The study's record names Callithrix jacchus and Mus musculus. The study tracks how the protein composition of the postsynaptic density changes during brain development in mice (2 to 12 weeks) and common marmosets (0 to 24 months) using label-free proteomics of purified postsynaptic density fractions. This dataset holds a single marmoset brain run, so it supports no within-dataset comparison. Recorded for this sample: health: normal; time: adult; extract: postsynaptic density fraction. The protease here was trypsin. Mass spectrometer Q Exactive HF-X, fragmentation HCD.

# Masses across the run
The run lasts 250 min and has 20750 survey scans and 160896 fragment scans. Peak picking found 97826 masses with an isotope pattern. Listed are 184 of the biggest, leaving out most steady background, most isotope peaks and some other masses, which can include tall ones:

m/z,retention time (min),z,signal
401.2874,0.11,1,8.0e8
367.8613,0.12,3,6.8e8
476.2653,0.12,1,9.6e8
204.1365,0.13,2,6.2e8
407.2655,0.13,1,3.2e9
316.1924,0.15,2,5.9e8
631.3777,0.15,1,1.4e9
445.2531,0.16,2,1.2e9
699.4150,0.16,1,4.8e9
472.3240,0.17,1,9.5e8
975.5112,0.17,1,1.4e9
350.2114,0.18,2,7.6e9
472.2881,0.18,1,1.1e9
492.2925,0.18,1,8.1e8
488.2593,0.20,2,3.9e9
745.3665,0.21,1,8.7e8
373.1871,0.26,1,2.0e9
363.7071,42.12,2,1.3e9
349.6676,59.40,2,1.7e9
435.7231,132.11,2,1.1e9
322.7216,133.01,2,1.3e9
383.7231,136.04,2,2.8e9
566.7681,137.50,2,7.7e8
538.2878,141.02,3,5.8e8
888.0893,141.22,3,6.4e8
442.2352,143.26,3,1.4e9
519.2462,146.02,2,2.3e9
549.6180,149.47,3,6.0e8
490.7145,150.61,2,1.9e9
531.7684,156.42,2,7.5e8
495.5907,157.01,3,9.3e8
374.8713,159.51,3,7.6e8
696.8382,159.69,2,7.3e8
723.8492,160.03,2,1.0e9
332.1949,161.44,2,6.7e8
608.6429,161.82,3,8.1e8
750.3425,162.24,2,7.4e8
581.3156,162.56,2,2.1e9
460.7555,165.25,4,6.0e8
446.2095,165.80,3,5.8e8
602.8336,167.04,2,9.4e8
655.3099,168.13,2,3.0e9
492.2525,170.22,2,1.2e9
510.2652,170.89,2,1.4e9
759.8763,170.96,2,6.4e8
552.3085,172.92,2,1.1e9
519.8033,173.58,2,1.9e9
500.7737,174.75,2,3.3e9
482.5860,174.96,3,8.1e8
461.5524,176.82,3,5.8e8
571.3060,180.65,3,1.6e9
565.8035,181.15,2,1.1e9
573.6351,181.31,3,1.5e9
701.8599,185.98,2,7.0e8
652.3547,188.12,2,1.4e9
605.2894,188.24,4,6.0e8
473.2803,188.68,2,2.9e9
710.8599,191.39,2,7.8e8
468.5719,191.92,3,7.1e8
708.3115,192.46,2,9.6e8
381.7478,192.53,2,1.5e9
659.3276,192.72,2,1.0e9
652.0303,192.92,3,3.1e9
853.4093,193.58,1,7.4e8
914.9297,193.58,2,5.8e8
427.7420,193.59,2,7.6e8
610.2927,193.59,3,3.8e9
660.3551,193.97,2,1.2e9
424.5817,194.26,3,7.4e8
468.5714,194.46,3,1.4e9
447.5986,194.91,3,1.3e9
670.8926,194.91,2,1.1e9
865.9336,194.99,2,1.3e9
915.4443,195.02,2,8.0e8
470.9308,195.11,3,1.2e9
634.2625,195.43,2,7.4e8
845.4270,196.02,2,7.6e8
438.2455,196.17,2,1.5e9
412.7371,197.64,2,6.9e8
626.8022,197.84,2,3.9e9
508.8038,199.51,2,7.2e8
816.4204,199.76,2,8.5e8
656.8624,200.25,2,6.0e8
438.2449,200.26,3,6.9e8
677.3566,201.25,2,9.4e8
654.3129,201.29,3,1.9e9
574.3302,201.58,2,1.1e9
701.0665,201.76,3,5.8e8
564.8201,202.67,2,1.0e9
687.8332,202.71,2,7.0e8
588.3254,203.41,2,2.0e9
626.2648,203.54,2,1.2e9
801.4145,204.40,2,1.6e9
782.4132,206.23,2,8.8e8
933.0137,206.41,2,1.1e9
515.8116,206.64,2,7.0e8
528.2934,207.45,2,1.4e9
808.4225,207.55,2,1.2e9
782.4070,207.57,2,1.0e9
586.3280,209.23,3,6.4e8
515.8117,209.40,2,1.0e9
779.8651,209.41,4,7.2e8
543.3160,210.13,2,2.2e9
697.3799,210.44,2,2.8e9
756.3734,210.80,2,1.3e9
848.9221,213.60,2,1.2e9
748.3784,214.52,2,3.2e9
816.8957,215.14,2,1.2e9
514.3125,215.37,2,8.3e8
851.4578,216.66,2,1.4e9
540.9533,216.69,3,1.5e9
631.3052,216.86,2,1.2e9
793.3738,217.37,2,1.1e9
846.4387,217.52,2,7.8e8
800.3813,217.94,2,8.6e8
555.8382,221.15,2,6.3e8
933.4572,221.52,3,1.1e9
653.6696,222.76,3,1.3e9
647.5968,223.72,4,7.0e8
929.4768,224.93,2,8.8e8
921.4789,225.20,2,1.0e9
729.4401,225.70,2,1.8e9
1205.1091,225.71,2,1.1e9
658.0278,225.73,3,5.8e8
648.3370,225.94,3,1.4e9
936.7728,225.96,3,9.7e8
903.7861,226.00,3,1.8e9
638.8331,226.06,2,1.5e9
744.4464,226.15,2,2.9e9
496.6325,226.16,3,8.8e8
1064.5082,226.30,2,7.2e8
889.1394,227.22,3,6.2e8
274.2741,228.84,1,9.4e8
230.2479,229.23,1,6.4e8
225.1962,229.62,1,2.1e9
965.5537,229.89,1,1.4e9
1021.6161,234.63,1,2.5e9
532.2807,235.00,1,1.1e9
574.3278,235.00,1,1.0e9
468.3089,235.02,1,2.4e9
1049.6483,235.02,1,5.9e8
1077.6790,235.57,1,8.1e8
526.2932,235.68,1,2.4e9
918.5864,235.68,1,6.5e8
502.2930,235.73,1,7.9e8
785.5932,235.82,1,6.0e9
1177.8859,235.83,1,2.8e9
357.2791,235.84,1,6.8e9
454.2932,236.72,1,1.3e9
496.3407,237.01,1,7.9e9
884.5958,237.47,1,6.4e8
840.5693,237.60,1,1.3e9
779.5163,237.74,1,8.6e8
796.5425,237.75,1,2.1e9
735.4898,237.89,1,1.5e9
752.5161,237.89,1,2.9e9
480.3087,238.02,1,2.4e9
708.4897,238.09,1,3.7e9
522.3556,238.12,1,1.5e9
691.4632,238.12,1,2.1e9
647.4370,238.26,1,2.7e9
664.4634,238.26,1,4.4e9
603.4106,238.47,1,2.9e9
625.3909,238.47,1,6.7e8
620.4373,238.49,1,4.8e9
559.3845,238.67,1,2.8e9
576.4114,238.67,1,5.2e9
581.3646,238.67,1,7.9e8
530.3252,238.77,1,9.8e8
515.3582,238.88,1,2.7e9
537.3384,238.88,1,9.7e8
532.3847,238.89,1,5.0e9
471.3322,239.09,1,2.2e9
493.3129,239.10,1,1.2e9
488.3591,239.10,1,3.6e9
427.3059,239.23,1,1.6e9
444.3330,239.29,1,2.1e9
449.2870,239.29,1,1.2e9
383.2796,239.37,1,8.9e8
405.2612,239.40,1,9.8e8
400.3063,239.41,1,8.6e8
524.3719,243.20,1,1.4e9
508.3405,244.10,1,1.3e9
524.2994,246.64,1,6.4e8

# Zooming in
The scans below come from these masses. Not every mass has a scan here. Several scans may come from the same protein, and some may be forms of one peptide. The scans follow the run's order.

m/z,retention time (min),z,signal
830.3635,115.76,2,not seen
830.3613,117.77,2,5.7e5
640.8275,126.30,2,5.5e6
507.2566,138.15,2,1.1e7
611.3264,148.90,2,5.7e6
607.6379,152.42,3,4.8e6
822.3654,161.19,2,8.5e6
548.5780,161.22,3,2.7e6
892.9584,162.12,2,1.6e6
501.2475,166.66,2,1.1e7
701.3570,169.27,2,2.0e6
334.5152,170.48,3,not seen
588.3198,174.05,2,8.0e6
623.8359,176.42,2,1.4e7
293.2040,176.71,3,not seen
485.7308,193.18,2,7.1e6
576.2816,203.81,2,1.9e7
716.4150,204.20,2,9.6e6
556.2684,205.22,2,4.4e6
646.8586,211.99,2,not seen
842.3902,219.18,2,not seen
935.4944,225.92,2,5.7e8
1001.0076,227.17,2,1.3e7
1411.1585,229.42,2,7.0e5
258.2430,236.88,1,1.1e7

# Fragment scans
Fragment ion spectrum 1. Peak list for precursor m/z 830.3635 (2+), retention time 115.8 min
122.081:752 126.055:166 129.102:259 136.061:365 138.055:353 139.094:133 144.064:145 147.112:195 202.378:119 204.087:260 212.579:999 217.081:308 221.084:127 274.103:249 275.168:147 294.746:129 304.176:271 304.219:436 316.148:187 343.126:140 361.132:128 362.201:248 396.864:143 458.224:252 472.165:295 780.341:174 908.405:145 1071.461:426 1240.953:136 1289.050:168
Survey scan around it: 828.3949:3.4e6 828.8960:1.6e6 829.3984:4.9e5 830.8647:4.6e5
Possible sequences:
  SGESEVYQM[+15.9949]GDVSQK, probability 99%
Source protein: Single-stranded DNA-binding protein (SSBP1, A0A2R8MT72)
Fragment matches: 129.102 = y1-18; 147.112 = y1; 274.103 = b3; 275.168 = y2; 316.148 = int(SEV); 343.126 = b4-18; 361.132 = b4; 362.201 = y3; 472.165 = b5-18; 780.341 = y7; 908.405 = y8; 1071.461 = y9

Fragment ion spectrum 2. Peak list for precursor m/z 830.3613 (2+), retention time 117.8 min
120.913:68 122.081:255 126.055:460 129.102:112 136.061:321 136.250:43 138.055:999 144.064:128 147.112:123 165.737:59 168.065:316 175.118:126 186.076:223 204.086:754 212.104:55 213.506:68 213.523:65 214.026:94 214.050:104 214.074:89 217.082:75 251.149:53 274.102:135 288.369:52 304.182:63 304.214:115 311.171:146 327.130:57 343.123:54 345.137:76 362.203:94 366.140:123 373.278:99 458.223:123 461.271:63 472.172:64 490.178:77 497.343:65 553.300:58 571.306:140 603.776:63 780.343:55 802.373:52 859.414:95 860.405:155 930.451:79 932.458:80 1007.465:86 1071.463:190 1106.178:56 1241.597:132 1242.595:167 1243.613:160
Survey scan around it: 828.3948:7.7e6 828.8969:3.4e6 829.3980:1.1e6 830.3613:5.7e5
The same precursor as scan 1, but 2 min later. Recurring here: scan 1's b3, y1, y3, y7 and y9.
Possible sequences:
  SGESEVYQM[+15.9949]GDVSQK, probability 90%
Source protein: Single-stranded DNA-binding protein (SSBP1, A0A2R8MT72)
Fragment matches: 129.102 = y1-18; 147.112 = y1; 274.102 = b3; 343.123 = b4-18; 362.203 = y3; 461.271 = y4; 472.172 = b5-18; 490.178 = b5; 780.343 = y7; 1071.463 = y9

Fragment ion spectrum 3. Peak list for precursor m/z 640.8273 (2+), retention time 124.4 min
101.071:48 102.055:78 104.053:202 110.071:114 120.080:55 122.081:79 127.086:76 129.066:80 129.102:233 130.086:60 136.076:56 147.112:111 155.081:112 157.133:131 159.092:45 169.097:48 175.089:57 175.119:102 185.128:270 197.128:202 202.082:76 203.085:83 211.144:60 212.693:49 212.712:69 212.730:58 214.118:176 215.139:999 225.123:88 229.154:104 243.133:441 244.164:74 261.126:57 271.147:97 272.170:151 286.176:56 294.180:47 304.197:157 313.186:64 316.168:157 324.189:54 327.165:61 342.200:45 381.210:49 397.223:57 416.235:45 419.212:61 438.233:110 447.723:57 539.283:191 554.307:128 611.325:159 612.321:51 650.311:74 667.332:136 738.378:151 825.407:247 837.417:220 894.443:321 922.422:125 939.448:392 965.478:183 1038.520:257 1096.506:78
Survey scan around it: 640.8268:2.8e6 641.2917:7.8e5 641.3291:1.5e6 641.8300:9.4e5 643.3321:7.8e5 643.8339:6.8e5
Possible sequences:
  EIVNSAQTGSFK, probability 99%
Source protein: ATP synthase F(0) complex subunit g, mitochondrial (A0A5F4VTI6)
Fragment matches: 101.071 = imm Q; 102.055 = a1; 120.080 = imm F; 129.102 = y1-18; 130.086 = y1-17; 147.112 = y1; 202.082 = int(NS); 214.118 = int(VN); 215.139 = a2; 225.123 = b2-18; 243.133 = b2; 294.180 = y2; 324.189 = b3-18; 342.200 = b3; 381.210 = y3; 438.233 = y4; 539.283 = y5; 650.311 = y6-17; 667.332 = y6; 738.378 = y7; 825.407 = y8; 922.422 = y9-17; 939.448 = y9; 1038.520 = y10

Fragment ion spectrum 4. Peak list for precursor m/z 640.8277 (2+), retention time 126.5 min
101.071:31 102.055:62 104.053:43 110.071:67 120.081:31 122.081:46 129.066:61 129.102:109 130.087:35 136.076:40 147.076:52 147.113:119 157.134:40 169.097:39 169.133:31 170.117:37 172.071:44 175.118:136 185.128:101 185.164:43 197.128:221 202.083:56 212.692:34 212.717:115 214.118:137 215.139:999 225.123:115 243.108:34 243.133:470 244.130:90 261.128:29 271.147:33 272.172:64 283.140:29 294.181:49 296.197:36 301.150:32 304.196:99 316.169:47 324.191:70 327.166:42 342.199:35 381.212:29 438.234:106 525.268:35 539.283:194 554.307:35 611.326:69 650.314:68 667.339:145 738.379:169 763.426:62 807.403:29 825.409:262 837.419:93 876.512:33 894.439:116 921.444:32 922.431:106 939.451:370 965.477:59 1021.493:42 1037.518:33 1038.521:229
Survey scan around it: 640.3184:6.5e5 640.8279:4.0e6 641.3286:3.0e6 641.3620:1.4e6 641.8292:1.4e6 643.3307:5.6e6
Same precursor as scan 3, but 2 min later. Recurring here: that scan's y3, y4, y5, y6, y7, y8, y9 and y10.
Possible sequences:
  EIVNSAQTGSFK, probability 99%
Source protein: ATP synthase F(0) complex subunit g, mitochondrial (A0A5F4VTI6)
Fragment matches: 101.071 = imm Q; 102.055 = a1; 120.081 = imm F; 129.102 = y1-18; 130.087 = y1-17; 147.113 = y1; 202.083 = int(NS); 214.118 = int(VN); 215.139 = a2; 225.123 = b2-18; 243.133 = b2; 283.140 = int(VNS-18); 294.181 = y2; 301.150 = int(VNS); 324.191 = b3-18; 342.199 = b3; 381.212 = y3; 438.234 = y4; 525.268 = b5-18; 539.283 = y5; 650.314 = y6-17; 667.339 = y6; 738.379 = y7; 807.403 = y8-18; 825.409 = y8; 921.444 = y9-18; 922.431 = y9-17; 939.451 = y9; 1021.493 = y10-17; 1038.521 = y10

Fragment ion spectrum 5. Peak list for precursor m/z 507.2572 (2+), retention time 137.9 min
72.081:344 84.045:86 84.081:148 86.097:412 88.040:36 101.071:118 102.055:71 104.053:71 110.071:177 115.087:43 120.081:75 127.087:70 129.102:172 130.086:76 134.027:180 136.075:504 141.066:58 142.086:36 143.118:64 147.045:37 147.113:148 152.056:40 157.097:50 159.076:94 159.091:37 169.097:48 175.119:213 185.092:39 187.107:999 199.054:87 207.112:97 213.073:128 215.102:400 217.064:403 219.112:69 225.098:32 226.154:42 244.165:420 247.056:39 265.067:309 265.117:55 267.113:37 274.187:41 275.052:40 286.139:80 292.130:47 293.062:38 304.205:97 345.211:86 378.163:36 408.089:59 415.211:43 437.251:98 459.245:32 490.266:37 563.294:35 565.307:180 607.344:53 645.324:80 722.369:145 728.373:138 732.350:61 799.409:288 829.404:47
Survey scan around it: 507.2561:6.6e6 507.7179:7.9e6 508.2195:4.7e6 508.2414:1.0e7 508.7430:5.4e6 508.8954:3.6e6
Possible sequences:
  DVAYQYVR, probability 99%
Source protein: Single-stranded DNA-binding protein (SSBP1, A0A2R8MT72)
Fragment matches: 72.081 = imm V; 84.045 = imm Q-17; 88.040 = a1; 101.071 = imm Q; 136.075 = imm Y; 175.119 = y1; 187.107 = a2; 215.102 = b2; 274.187 = y2; 286.139 = b3; 437.251 = y3; 565.307 = y4; 728.373 = y5; 799.409 = y6
Another precursor seems to contribute: C[+58.0055]MDVYTPK, charge 2, m/z 507.72; its peaks: 147.113 = y1; 244.165 = y2; 293.062 = b2; 345.211 = y3; 408.089 = b3; 607.344 = y5; 722.369 = y6

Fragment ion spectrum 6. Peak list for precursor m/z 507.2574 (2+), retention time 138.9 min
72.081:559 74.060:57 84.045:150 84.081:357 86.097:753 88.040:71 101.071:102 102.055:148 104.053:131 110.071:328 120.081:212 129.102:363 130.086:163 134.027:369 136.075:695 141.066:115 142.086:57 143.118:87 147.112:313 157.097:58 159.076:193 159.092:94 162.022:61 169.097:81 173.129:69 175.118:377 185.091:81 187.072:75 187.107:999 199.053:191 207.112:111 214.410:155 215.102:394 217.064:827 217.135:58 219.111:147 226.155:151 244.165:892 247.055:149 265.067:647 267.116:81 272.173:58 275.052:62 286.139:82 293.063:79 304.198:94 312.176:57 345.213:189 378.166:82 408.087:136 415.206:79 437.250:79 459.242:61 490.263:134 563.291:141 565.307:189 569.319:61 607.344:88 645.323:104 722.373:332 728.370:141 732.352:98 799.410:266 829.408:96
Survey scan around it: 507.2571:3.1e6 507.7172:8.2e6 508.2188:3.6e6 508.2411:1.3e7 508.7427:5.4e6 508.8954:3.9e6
The same precursor as scan 5. Recurring here: that scan's b2, b3, y1, y3, y4, y5 and y6.
Possible sequences:
  DVAYQYVR, probability 99%
Source protein: Single-stranded DNA-binding protein (SSBP1, A0A2R8MT72)
Fragment matches: 72.081 = imm V; 84.045 = imm Q-17; 88.040 = a1; 101.071 = imm Q; 136.075 = imm Y; 175.118 = y1; 187.107 = a2; 215.102 = b2; 286.139 = b3; 437.250 = y3; 565.307 = y4; 728.370 = y5; 799.410 = y6

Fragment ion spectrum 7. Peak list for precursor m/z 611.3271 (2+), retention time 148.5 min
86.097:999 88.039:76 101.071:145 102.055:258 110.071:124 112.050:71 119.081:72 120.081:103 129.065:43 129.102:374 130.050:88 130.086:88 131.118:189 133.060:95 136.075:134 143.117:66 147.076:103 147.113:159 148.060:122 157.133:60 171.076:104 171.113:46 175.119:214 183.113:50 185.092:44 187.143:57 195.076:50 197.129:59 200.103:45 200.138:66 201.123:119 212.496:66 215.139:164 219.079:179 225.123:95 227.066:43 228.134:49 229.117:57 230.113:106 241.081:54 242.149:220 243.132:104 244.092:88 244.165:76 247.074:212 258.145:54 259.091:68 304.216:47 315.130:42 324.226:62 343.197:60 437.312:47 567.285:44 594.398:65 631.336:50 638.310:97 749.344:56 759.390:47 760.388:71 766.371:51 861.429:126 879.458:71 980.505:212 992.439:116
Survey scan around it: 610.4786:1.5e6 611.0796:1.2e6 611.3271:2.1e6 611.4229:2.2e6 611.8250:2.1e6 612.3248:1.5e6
Possible sequences:
  LQTLQSEQFK, probability 99%
Source protein: Leucine-rich repeat transmembrane neuronal protein 4 (Lrrtm4, Q80XG9, Mus musculus)
Fragment matches: 86.097 = imm L/I; 101.071 = imm Q; 102.055 = imm E; 120.081 = imm F; 129.102 = y1-18; 130.086 = y1-17; 147.113 = y1; 225.123 = b2-17; 242.149 = b2; 343.197 = b3; 638.310 = y5; 749.344 = y6-17; 766.371 = y6; 879.458 = y7; 980.505 = y8

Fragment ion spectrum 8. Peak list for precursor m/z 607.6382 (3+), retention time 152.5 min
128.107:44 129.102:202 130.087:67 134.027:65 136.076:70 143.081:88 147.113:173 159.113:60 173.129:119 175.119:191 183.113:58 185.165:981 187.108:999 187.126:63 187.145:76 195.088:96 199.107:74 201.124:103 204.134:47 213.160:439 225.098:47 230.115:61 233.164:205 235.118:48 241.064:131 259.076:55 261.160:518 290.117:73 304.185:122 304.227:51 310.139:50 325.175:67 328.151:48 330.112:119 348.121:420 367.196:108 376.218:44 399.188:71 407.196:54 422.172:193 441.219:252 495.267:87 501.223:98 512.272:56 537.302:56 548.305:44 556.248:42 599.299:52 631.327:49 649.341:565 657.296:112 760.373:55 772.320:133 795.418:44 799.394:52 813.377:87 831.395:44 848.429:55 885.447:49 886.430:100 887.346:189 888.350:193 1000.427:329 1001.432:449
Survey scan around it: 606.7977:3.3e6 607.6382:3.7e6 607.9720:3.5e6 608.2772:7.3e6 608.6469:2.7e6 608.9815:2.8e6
Possible sequences:
  AAPTEALSMTAQPGPGHGK, probability 90%
Source protein: Phosphatidylinositol 4-phosphate 5-kinase type-1 gamma isoform 2 (PIP5K1C, U3F2H0)
Fragment matches: 129.102 = y1-18; 130.087 = y1-17; 143.081 = b2; 147.113 = y1; 187.108 = y2-17; 204.134 = y2; 310.139 = int(PTE-18); 325.175 = y7^2; 328.151 = int(PTE); 399.188 = int(APTE); 495.267 = y5; 512.272 = int(PTEAL); 599.299 = int(PTEALS); 649.341 = y7; 760.373 = y8-17; 848.429 = y9

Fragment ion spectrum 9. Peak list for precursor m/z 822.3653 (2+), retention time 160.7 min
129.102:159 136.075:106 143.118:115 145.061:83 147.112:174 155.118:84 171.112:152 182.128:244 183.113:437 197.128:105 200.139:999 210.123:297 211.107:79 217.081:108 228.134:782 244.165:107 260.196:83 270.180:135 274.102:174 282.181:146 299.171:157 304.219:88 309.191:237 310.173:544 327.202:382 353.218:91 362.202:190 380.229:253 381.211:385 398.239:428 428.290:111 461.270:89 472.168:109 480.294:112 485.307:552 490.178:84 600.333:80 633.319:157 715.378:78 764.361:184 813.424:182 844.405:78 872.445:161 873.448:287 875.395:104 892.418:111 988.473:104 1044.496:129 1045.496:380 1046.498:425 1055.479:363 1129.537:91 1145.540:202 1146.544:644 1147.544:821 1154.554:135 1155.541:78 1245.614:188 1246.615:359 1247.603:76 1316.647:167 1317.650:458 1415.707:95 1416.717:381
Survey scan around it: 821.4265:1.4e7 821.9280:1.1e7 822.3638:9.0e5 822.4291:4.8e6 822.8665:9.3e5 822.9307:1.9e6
Relative to scan 2, the neutral mass is about 15.99 Da lighter. Recurring here: scan 2's b3, b5, y1, y3 and y4. Moved by the same mass: that scan's y7 to 764.361, y9 to 1055.479.
Possible sequences:
  SGESEVYQMGDVSQK, probability 90%
Source protein: Single-stranded DNA-binding protein (SSBP1, A0A2R8MT72)
Fragment matches: 129.102 = y1-18; 136.075 = imm Y; 145.061 = b2; 147.112 = y1; 274.102 = b3; 362.202 = y3; 461.270 = y4; 472.168 = b5-18; 490.178 = b5; 633.319 = y6; 764.361 = y7; 875.395 = y8-17; 892.418 = y8; 1055.479 = y9; 1154.554 = y10
Another precursor seems to contribute: QVVAVTGDGTNDGPALK, charge 2, m/z 821.42; its peaks: 228.134 = b2; 260.196 = y2; 327.202 = b3; 398.239 = b4; 485.307 = y5; 600.333 = y6; 872.445 = y9; 1044.496 = y11; 1145.540 = y12

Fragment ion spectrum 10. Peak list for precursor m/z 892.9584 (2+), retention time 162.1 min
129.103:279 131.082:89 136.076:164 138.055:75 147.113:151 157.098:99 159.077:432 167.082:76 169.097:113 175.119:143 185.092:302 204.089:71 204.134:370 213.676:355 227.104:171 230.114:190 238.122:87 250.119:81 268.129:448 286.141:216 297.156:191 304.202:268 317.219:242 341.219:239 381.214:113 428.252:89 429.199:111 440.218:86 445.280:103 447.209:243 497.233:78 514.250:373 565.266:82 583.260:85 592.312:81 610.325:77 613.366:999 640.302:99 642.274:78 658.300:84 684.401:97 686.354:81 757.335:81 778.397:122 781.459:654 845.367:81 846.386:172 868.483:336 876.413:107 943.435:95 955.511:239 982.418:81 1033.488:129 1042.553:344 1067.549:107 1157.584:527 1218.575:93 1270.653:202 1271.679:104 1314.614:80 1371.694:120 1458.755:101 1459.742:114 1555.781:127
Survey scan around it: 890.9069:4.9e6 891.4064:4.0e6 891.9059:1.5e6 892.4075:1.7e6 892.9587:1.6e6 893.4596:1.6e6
Possible sequences:
  SAAPSTLDSSSPAPAQLGK, probability 99%
Source protein: Serotransferrin (TF, A0A8I3WEV9)
Fragment matches: 129.103 = y1-18; 131.082 = a2; 147.113 = y1; 157.098 = int(PS-28); 159.077 = b2; 167.082 = int(PS-18); 169.097 = int(AP); 185.092 = int(PS); 204.134 = y2; 230.114 = b3; 268.129 = int(PST-18); 286.141 = int(PST); 297.156 = int(PAQ); 317.219 = y3; 428.252 = y4-17; 445.280 = y4; 497.233 = b6-18; 514.250 = int(PSTLD); 610.325 = b7-18; 613.366 = y6; 684.401 = y7; 686.354 = y14^2; 778.397 = y16^2; 781.459 = y8; 868.483 = y9; 955.511 = y10; 1042.553 = y11; 1157.584 = y12; 1270.653 = y13; 1371.694 = y14; 1458.755 = y15; 1555.781 = y16

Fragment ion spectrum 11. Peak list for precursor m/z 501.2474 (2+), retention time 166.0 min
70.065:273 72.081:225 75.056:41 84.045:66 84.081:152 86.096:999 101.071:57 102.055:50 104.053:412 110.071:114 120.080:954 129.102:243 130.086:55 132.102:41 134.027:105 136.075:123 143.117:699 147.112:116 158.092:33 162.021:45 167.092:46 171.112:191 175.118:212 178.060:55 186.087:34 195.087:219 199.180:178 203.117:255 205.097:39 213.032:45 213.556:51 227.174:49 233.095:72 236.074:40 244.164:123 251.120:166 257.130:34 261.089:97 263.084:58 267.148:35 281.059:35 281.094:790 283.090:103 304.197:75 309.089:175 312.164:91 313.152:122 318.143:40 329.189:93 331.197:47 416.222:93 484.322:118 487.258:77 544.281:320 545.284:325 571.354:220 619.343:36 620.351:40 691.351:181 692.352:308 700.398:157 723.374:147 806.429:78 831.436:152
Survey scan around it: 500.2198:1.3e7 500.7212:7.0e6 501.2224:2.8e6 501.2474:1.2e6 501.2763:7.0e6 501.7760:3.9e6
Possible sequences:
  FMSNTVFR, probability 90%
Source protein: Phosphatidylinositol 4-phosphate 5-kinase type-1 gamma isoform 2 (PIP5K1C, U3F2H0)
Fragment matches: 72.081 = imm V; 104.053 = imm M; 120.080 = imm F; 158.092 = y1-17; 175.118 = y1; 251.120 = a2; 723.374 = y6

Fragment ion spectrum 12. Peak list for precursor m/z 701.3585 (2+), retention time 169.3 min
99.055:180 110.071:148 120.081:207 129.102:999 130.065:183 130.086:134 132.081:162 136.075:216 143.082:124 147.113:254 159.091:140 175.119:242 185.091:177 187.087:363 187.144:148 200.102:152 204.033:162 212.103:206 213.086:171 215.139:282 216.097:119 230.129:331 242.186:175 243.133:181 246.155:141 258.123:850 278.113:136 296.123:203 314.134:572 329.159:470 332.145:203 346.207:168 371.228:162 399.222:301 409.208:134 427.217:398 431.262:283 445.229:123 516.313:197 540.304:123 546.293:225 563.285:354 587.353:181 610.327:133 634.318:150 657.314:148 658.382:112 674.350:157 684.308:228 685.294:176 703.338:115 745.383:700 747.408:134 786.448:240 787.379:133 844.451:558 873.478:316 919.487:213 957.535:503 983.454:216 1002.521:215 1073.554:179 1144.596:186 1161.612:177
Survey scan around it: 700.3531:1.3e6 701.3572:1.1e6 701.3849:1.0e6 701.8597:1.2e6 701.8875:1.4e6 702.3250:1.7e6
Possible sequences:
  AWAAESGAAAGLAQK, probability 99%
Source protein: Phosphatidylinositol 4-phosphate 5-kinase type-1 gamma isoform 2 (PIP5K1C, U3F2H0)
Fragment matches: 129.102 = y1-18; 130.086 = y1-17; 147.113 = y1; 159.091 = imm W; 200.102 = int(GAA); 216.097 = int(SGA); 230.129 = a2; 258.123 = b2; 329.159 = b3; 346.207 = y3; 516.313 = y5; 587.353 = y6; 658.382 = y7; 786.448 = y9; 873.478 = y10; 1002.521 = y11; 1073.554 = y12; 1144.596 = y13

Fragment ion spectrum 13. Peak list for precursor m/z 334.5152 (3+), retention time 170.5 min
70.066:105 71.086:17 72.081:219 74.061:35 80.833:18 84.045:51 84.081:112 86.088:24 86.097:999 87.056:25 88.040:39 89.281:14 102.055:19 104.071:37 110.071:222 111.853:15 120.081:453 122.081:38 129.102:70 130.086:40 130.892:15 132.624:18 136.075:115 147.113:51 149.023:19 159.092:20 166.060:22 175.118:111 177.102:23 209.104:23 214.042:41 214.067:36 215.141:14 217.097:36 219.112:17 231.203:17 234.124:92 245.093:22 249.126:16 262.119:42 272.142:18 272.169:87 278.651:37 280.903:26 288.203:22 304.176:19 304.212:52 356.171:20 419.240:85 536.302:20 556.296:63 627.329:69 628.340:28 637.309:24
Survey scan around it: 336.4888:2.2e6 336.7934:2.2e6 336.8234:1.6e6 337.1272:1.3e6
Possible sequences:
  INFAHFPR, probability 95%
Source protein: Leucine-rich repeat transmembrane neuronal protein 4 (Lrrtm4, Q80XG9, Mus musculus)
Fragment matches: 70.066 = imm P; 86.097 = imm L/I; 87.056 = imm N; 110.071 = imm H; 120.081 = imm F; 175.118 = y1; 209.104 = int(AH); 219.112 = int(FA); 234.124 = int(NF-28); 262.119 = int(NF); 272.169 = y2; 278.651 = y4^2; 356.171 = int(FAH); 419.240 = y3; 556.296 = y4; 627.329 = y5

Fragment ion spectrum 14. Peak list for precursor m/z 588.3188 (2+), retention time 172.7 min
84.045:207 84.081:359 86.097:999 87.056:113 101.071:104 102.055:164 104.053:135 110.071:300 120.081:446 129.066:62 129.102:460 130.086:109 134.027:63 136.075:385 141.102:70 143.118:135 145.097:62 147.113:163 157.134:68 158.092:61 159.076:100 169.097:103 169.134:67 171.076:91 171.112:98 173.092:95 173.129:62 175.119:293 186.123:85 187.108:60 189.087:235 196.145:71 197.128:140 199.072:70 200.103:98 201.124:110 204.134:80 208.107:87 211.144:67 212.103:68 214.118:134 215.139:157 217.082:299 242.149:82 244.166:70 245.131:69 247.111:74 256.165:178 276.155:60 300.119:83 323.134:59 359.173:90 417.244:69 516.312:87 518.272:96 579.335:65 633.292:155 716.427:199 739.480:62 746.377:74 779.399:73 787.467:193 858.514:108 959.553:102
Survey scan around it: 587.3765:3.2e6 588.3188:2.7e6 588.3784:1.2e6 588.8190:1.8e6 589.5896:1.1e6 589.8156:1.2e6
Possible sequences:
  SETAASLVLER, probability 99%
Source protein: Single-stranded DNA-binding protein (SSBP1, A0A2R8MT72)
Fragment matches: 84.045 = imm E-18; 86.097 = imm L/I; 102.055 = imm E; 158.092 = y1-17; 175.119 = y1; 189.087 = a2; 199.072 = b2-18; 217.082 = b2; 300.119 = b3-18; 417.244 = y3; 516.312 = y4; 716.427 = y6; 787.467 = y7; 858.514 = y8; 959.553 = y9

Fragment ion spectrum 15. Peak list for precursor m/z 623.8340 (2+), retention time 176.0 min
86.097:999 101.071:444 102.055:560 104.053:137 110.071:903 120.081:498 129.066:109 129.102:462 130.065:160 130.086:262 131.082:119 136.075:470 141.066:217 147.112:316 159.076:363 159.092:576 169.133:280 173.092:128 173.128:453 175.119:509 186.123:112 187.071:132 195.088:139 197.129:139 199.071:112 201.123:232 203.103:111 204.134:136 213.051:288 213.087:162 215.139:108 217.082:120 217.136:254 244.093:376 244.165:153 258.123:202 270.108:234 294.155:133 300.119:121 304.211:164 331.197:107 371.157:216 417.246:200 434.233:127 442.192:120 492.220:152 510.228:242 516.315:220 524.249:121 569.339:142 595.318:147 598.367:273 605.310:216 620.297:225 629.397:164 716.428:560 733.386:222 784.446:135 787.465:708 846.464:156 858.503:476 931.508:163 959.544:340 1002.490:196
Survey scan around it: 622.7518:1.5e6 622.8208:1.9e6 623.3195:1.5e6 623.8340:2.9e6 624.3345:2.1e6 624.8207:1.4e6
Relative to scan 14, this peptide measures about 71.03 Da heavier. Recurring here: that scan's y1, y3, y4, y6, y7, y8 and y9.
Possible sequences:
  ASETAASLVLER, probability 99%
Source protein: Single-stranded DNA-binding protein (SSBP1, A0A2R8MT72)
Fragment matches: 86.097 = imm L/I; 102.055 = imm E; 131.082 = a2; 141.066 = b2-18; 159.076 = b2; 175.119 = y1; 270.108 = b3-18; 371.157 = b4-18; 417.246 = y3; 442.192 = b5-18; 516.315 = y4; 629.397 = y5; 716.428 = y6; 787.465 = y7; 858.503 = y8; 959.544 = y9

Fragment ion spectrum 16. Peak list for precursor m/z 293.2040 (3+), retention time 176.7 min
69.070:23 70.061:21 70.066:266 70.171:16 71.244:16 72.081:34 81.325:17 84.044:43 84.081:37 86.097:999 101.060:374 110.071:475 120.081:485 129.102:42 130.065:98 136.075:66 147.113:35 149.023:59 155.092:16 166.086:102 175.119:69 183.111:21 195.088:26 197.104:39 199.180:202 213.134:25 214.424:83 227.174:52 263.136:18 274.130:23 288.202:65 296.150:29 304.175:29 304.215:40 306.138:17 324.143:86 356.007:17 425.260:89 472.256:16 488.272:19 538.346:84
Possible sequences:
  LIILHLR, probability 98%
Source protein: Leucine-rich repeat transmembrane neuronal protein 4 (Lrrtm4, Q80XG9, Mus musculus)
Fragment matches: 86.097 = imm L/I; 110.071 = imm H; 175.119 = y1; 199.180 = a2; 213.134 = y3^2; 227.174 = b2; 288.202 = y2; 425.260 = y3; 538.346 = y4

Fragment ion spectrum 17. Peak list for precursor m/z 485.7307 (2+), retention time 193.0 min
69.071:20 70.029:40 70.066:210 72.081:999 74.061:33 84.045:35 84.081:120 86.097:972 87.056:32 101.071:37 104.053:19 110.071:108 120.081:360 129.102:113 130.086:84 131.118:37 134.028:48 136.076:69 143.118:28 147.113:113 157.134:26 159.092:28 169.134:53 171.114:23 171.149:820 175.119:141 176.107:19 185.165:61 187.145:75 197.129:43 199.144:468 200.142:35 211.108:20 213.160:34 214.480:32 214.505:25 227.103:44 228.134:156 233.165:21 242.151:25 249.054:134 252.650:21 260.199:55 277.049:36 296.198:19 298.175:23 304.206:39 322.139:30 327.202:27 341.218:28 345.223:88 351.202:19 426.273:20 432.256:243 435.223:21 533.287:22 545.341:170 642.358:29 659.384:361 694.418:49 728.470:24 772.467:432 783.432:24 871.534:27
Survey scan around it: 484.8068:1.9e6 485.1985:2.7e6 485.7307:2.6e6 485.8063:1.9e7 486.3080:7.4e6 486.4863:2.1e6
Possible sequences:
  ASYLDC[+58.0055]IK, probability 95%
Source protein: Serotransferrin (TF, A0A8I3WEV9)
Fragment matches: 84.081 = imm K-17; 86.097 = imm L/I; 129.102 = y1-18; 130.086 = y1-17; 136.076 = imm Y; 147.113 = y1; 260.199 = y2; 322.139 = b3; 435.223 = b4

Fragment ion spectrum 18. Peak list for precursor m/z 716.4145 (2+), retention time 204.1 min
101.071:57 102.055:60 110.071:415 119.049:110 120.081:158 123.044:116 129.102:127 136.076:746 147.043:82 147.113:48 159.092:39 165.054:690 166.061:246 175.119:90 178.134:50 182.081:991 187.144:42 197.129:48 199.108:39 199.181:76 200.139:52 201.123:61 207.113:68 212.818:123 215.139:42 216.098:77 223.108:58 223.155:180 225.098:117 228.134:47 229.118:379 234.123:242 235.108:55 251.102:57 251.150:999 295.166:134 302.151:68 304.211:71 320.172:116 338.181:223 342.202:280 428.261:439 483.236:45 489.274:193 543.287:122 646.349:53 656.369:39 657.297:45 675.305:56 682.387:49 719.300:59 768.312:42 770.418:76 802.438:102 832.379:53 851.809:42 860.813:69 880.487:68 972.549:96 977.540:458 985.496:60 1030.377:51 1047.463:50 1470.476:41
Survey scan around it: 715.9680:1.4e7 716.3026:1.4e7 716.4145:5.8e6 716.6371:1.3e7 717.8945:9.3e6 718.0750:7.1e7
Possible sequences:
  VELIPPTPAEIPR, probability 99%
Source protein: ATP synthase F(0) complex subunit g, mitochondrial (A0A5F4VTI6)
Fragment matches: 102.055 = imm E; 175.119 = y1; 201.123 = a2; 229.118 = b2; 342.202 = b3; 489.274 = y9^2; 682.387 = y6; 880.487 = y8; 977.540 = y9

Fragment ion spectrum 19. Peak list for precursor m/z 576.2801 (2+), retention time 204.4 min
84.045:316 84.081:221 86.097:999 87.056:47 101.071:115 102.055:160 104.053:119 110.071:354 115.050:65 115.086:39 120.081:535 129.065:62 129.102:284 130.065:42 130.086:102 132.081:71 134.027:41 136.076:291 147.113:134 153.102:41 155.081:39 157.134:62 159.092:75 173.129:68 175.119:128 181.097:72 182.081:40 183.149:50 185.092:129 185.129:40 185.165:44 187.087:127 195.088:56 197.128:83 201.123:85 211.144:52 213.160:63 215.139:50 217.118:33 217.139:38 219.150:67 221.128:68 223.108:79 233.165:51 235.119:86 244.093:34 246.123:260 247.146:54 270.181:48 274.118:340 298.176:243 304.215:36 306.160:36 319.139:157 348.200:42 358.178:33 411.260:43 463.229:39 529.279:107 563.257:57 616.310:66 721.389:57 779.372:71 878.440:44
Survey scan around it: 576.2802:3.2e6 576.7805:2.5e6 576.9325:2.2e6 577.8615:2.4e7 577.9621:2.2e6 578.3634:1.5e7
Possible sequences:
  SWVYSPLHY, probability 90%
Source protein: Phosphatidylinositol 4-phosphate 5-kinase type-1 gamma isoform 2 (PIP5K1C, U3F2H0)
Fragment matches: 86.097 = imm L/I; 110.071 = imm H; 136.076 = imm Y; 159.092 = imm W; 182.081 = y1; 246.123 = a2; 274.118 = b2; 298.176 = int(SPL); 319.139 = y2; 348.200 = int(PLH); 529.279 = y4; 616.310 = y5; 779.372 = y6; 878.440 = y7

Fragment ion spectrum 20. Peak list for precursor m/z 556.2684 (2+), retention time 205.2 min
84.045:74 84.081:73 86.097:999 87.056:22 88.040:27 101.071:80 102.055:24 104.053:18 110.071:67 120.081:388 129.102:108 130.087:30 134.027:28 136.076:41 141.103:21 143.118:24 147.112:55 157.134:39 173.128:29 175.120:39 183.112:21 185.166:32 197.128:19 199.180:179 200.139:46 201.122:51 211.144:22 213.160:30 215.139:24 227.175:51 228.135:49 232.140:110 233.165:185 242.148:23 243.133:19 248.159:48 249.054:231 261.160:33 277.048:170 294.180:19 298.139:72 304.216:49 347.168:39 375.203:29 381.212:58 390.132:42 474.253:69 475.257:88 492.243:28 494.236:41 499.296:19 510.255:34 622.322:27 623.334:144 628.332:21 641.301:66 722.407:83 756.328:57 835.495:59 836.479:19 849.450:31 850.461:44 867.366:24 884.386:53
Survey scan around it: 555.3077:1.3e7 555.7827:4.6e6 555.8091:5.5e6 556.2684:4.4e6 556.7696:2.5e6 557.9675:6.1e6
Possible sequences:
  DC[+58.0055]LVLESFK, probability 99%
Source protein: Phosphatidylinositol 4-phosphate 5-kinase type-1 gamma isoform 2 (PIP5K1C, U3F2H0)
Fragment matches: 84.045 = imm E-18; 84.081 = imm K-17; 86.097 = imm L/I; 88.040 = a1; 102.055 = imm E; 120.081 = imm F; 129.102 = y1-18; 130.087 = y1-17; 147.112 = y1; 185.166 = int(LV-28); 213.160 = int(LV); 215.139 = int(LE-28); 243.133 = int(LE); 249.054 = a2; 277.048 = b2; 294.180 = y2; 381.212 = y3; 390.132 = b3; 492.243 = y4-18; 510.255 = y4; 623.334 = y5; 722.407 = y6; 835.495 = y7

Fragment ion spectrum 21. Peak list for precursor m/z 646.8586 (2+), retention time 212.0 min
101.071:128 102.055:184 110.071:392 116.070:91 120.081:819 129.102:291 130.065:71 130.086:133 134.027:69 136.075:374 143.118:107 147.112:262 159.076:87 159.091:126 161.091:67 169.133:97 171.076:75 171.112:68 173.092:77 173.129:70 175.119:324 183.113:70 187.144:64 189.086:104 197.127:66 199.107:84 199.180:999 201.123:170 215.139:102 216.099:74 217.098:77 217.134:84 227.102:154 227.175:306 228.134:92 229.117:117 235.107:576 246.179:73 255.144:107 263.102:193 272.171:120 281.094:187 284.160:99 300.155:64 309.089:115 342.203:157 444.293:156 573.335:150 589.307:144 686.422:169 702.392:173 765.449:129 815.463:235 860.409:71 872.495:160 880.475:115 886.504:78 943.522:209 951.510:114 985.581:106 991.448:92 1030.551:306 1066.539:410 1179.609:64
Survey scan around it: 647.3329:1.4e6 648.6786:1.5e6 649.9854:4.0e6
Possible sequences:
  LLDADTFSALVK, probability 99%
Source protein: Phosphatidylinositol 4-phosphate 5-kinase type-1 gamma isoform 2 (PIP5K1C, U3F2H0)
Fragment matches: 120.081 = imm F; 129.102 = y1-18; 130.086 = y1-17; 147.112 = y1; 199.180 = a2; 227.175 = b2; 246.179 = y2; 300.155 = int(LDA); 342.203 = b3; 765.449 = y7; 880.475 = y8; 951.510 = y9; 1066.539 = y10

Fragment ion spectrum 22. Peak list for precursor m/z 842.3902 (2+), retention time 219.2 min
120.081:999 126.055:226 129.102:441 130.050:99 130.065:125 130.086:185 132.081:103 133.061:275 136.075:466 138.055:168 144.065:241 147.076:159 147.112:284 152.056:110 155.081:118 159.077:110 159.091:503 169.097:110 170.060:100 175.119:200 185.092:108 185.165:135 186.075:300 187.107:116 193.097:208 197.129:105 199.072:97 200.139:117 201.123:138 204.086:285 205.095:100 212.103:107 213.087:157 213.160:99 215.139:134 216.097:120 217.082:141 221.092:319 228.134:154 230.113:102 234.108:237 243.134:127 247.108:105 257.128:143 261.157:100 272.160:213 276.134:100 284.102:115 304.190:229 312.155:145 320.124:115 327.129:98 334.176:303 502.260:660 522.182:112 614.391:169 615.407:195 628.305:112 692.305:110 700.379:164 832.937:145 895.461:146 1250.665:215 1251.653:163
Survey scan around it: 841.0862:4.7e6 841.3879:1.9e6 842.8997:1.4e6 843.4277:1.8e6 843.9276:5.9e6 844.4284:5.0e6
Possible sequences: not identified

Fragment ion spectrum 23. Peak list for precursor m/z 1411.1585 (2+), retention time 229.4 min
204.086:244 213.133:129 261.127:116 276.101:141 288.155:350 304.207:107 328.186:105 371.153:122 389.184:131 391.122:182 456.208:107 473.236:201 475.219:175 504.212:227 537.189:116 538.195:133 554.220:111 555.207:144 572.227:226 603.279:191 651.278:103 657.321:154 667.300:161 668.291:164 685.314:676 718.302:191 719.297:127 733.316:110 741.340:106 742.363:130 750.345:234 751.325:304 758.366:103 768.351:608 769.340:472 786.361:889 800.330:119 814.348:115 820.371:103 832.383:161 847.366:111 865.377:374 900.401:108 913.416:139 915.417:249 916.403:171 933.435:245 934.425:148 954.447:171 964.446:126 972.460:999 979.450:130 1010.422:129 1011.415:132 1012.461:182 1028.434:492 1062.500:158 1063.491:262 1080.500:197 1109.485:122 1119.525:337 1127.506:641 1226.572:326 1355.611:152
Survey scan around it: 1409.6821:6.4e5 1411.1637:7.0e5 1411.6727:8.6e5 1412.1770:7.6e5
Possible sequences:
  DVLM[+15.9949]QDFYVVESIFFPSEGSNLTPA, probability 90%
Source protein: Phosphatidylinositol 4-phosphate 5-kinase type-1 gamma isoform 2 (PIP5K1C, U3F2H0) (or a close relative)
Fragment matches: 288.155 = y3; 328.186 = b3; 371.153 = int(PSEG); 389.184 = int(LM[+15.9949]Q); 475.219 = b4; 504.212 = int(LM[+15.9949]QD); 538.195 = int(M[+15.9949]QDF); 554.220 = int(QDFY); 572.227 = int(PSEGSN); 603.279 = b5; 718.302 = b6; 847.366 = b7-18; 865.377 = b7; 954.447 = y10-18; 972.460 = y10; 1010.422 = b8-18; 1011.415 = b8-17; 1028.434 = b8; 1109.485 = b9-18; 1119.525 = y11; 1127.506 = b9; 1226.572 = b10; 1355.611 = b11

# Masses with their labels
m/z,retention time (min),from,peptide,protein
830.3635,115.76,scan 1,SGESEVYQM[+15.9949]GDVSQK,SSBP1
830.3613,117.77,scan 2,SGESEVYQM[+15.9949]GDVSQK,SSBP1
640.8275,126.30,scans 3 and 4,EIVNSAQTGSFK,"ATP synthase F(0) complex subunit g, mitochondrial (A0A5F4VTI6)"
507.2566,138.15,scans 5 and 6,DVAYQYVR,SSBP1
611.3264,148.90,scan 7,LQTLQSEQFK,Lrrtm4
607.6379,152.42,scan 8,AAPTEALSMTAQPGPGHGK,PIP5K1C
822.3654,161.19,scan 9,SGESEVYQMGDVSQK,SSBP1
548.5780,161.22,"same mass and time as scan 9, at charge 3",SGESEVYQMGDVSQK,SSBP1
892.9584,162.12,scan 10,SAAPSTLDSSSPAPAQLGK,Serotransferrin (A0A8I3WEV9)
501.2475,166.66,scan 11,FMSNTVFR,PIP5K1C
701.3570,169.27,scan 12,AWAAESGAAAGLAQK,PIP5K1C
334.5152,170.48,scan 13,INFAHFPR,Lrrtm4
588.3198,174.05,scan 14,SETAASLVLER,SSBP1
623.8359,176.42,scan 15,ASETAASLVLER,SSBP1
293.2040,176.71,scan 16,LIILHLR,Lrrtm4
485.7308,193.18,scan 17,ASYLDC[+58.0055]IK,Serotransferrin (A0A8I3WEV9)
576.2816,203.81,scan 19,SWVYSPLHY,PIP5K1C
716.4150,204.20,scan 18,VELIPPTPAEIPR,"ATP synthase F(0) complex subunit g, mitochondrial (A0A5F4VTI6)"
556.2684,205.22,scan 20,DC[+58.0055]LVLESFK,PIP5K1C
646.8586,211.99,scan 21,LLDADTFSALVK,PIP5K1C
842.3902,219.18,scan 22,unknown,-
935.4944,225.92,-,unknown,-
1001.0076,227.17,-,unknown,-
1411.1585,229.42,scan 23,DVLM[+15.9949]QDFYVVESIFFPSEGSNLTPA,PIP5K1C (or a close relative)
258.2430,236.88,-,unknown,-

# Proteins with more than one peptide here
- Scans 1, 2, 5, 6, 9, 14 and 15: 4 peptides of Single-stranded DNA-binding protein (SSBP1, A0A2R8MT72). These scans cover residues 17-28, 67-81 and 96-103 of its 148 residues.
- Scans 3, 4 and 18: 2 peptides of ATP synthase F(0) complex subunit g, mitochondrial (A0A5F4VTI6). These scans cover residues 37-49 and 56-67 of its 104 residues.
- Scans 7, 13 and 16: 3 peptides of Leucine-rich repeat transmembrane neuronal protein 4 (Lrrtm4, Q80XG9, Mus musculus). These scans cover residues 145-154, 159-165 and 220-227 of its 590 residues.
- Scans 8, 11, 12, 19, 20, 21 and 23: 7 peptides of Phosphatidylinositol 4-phosphate 5-kinase type-1 gamma isoform 2 (PIP5K1C, U3F2H0). These scans cover residues 22-36, 38-56, 101-125, 289-300, 305-313, 438-445 and 646-654 of its 668 residues. 1 of the peptides could also come from a close relative.
- Scans 10 and 17: 2 peptides of Serotransferrin (TF, A0A8I3WEV9). These scans cover residues 69-76 and 853-871 of its 915 residues.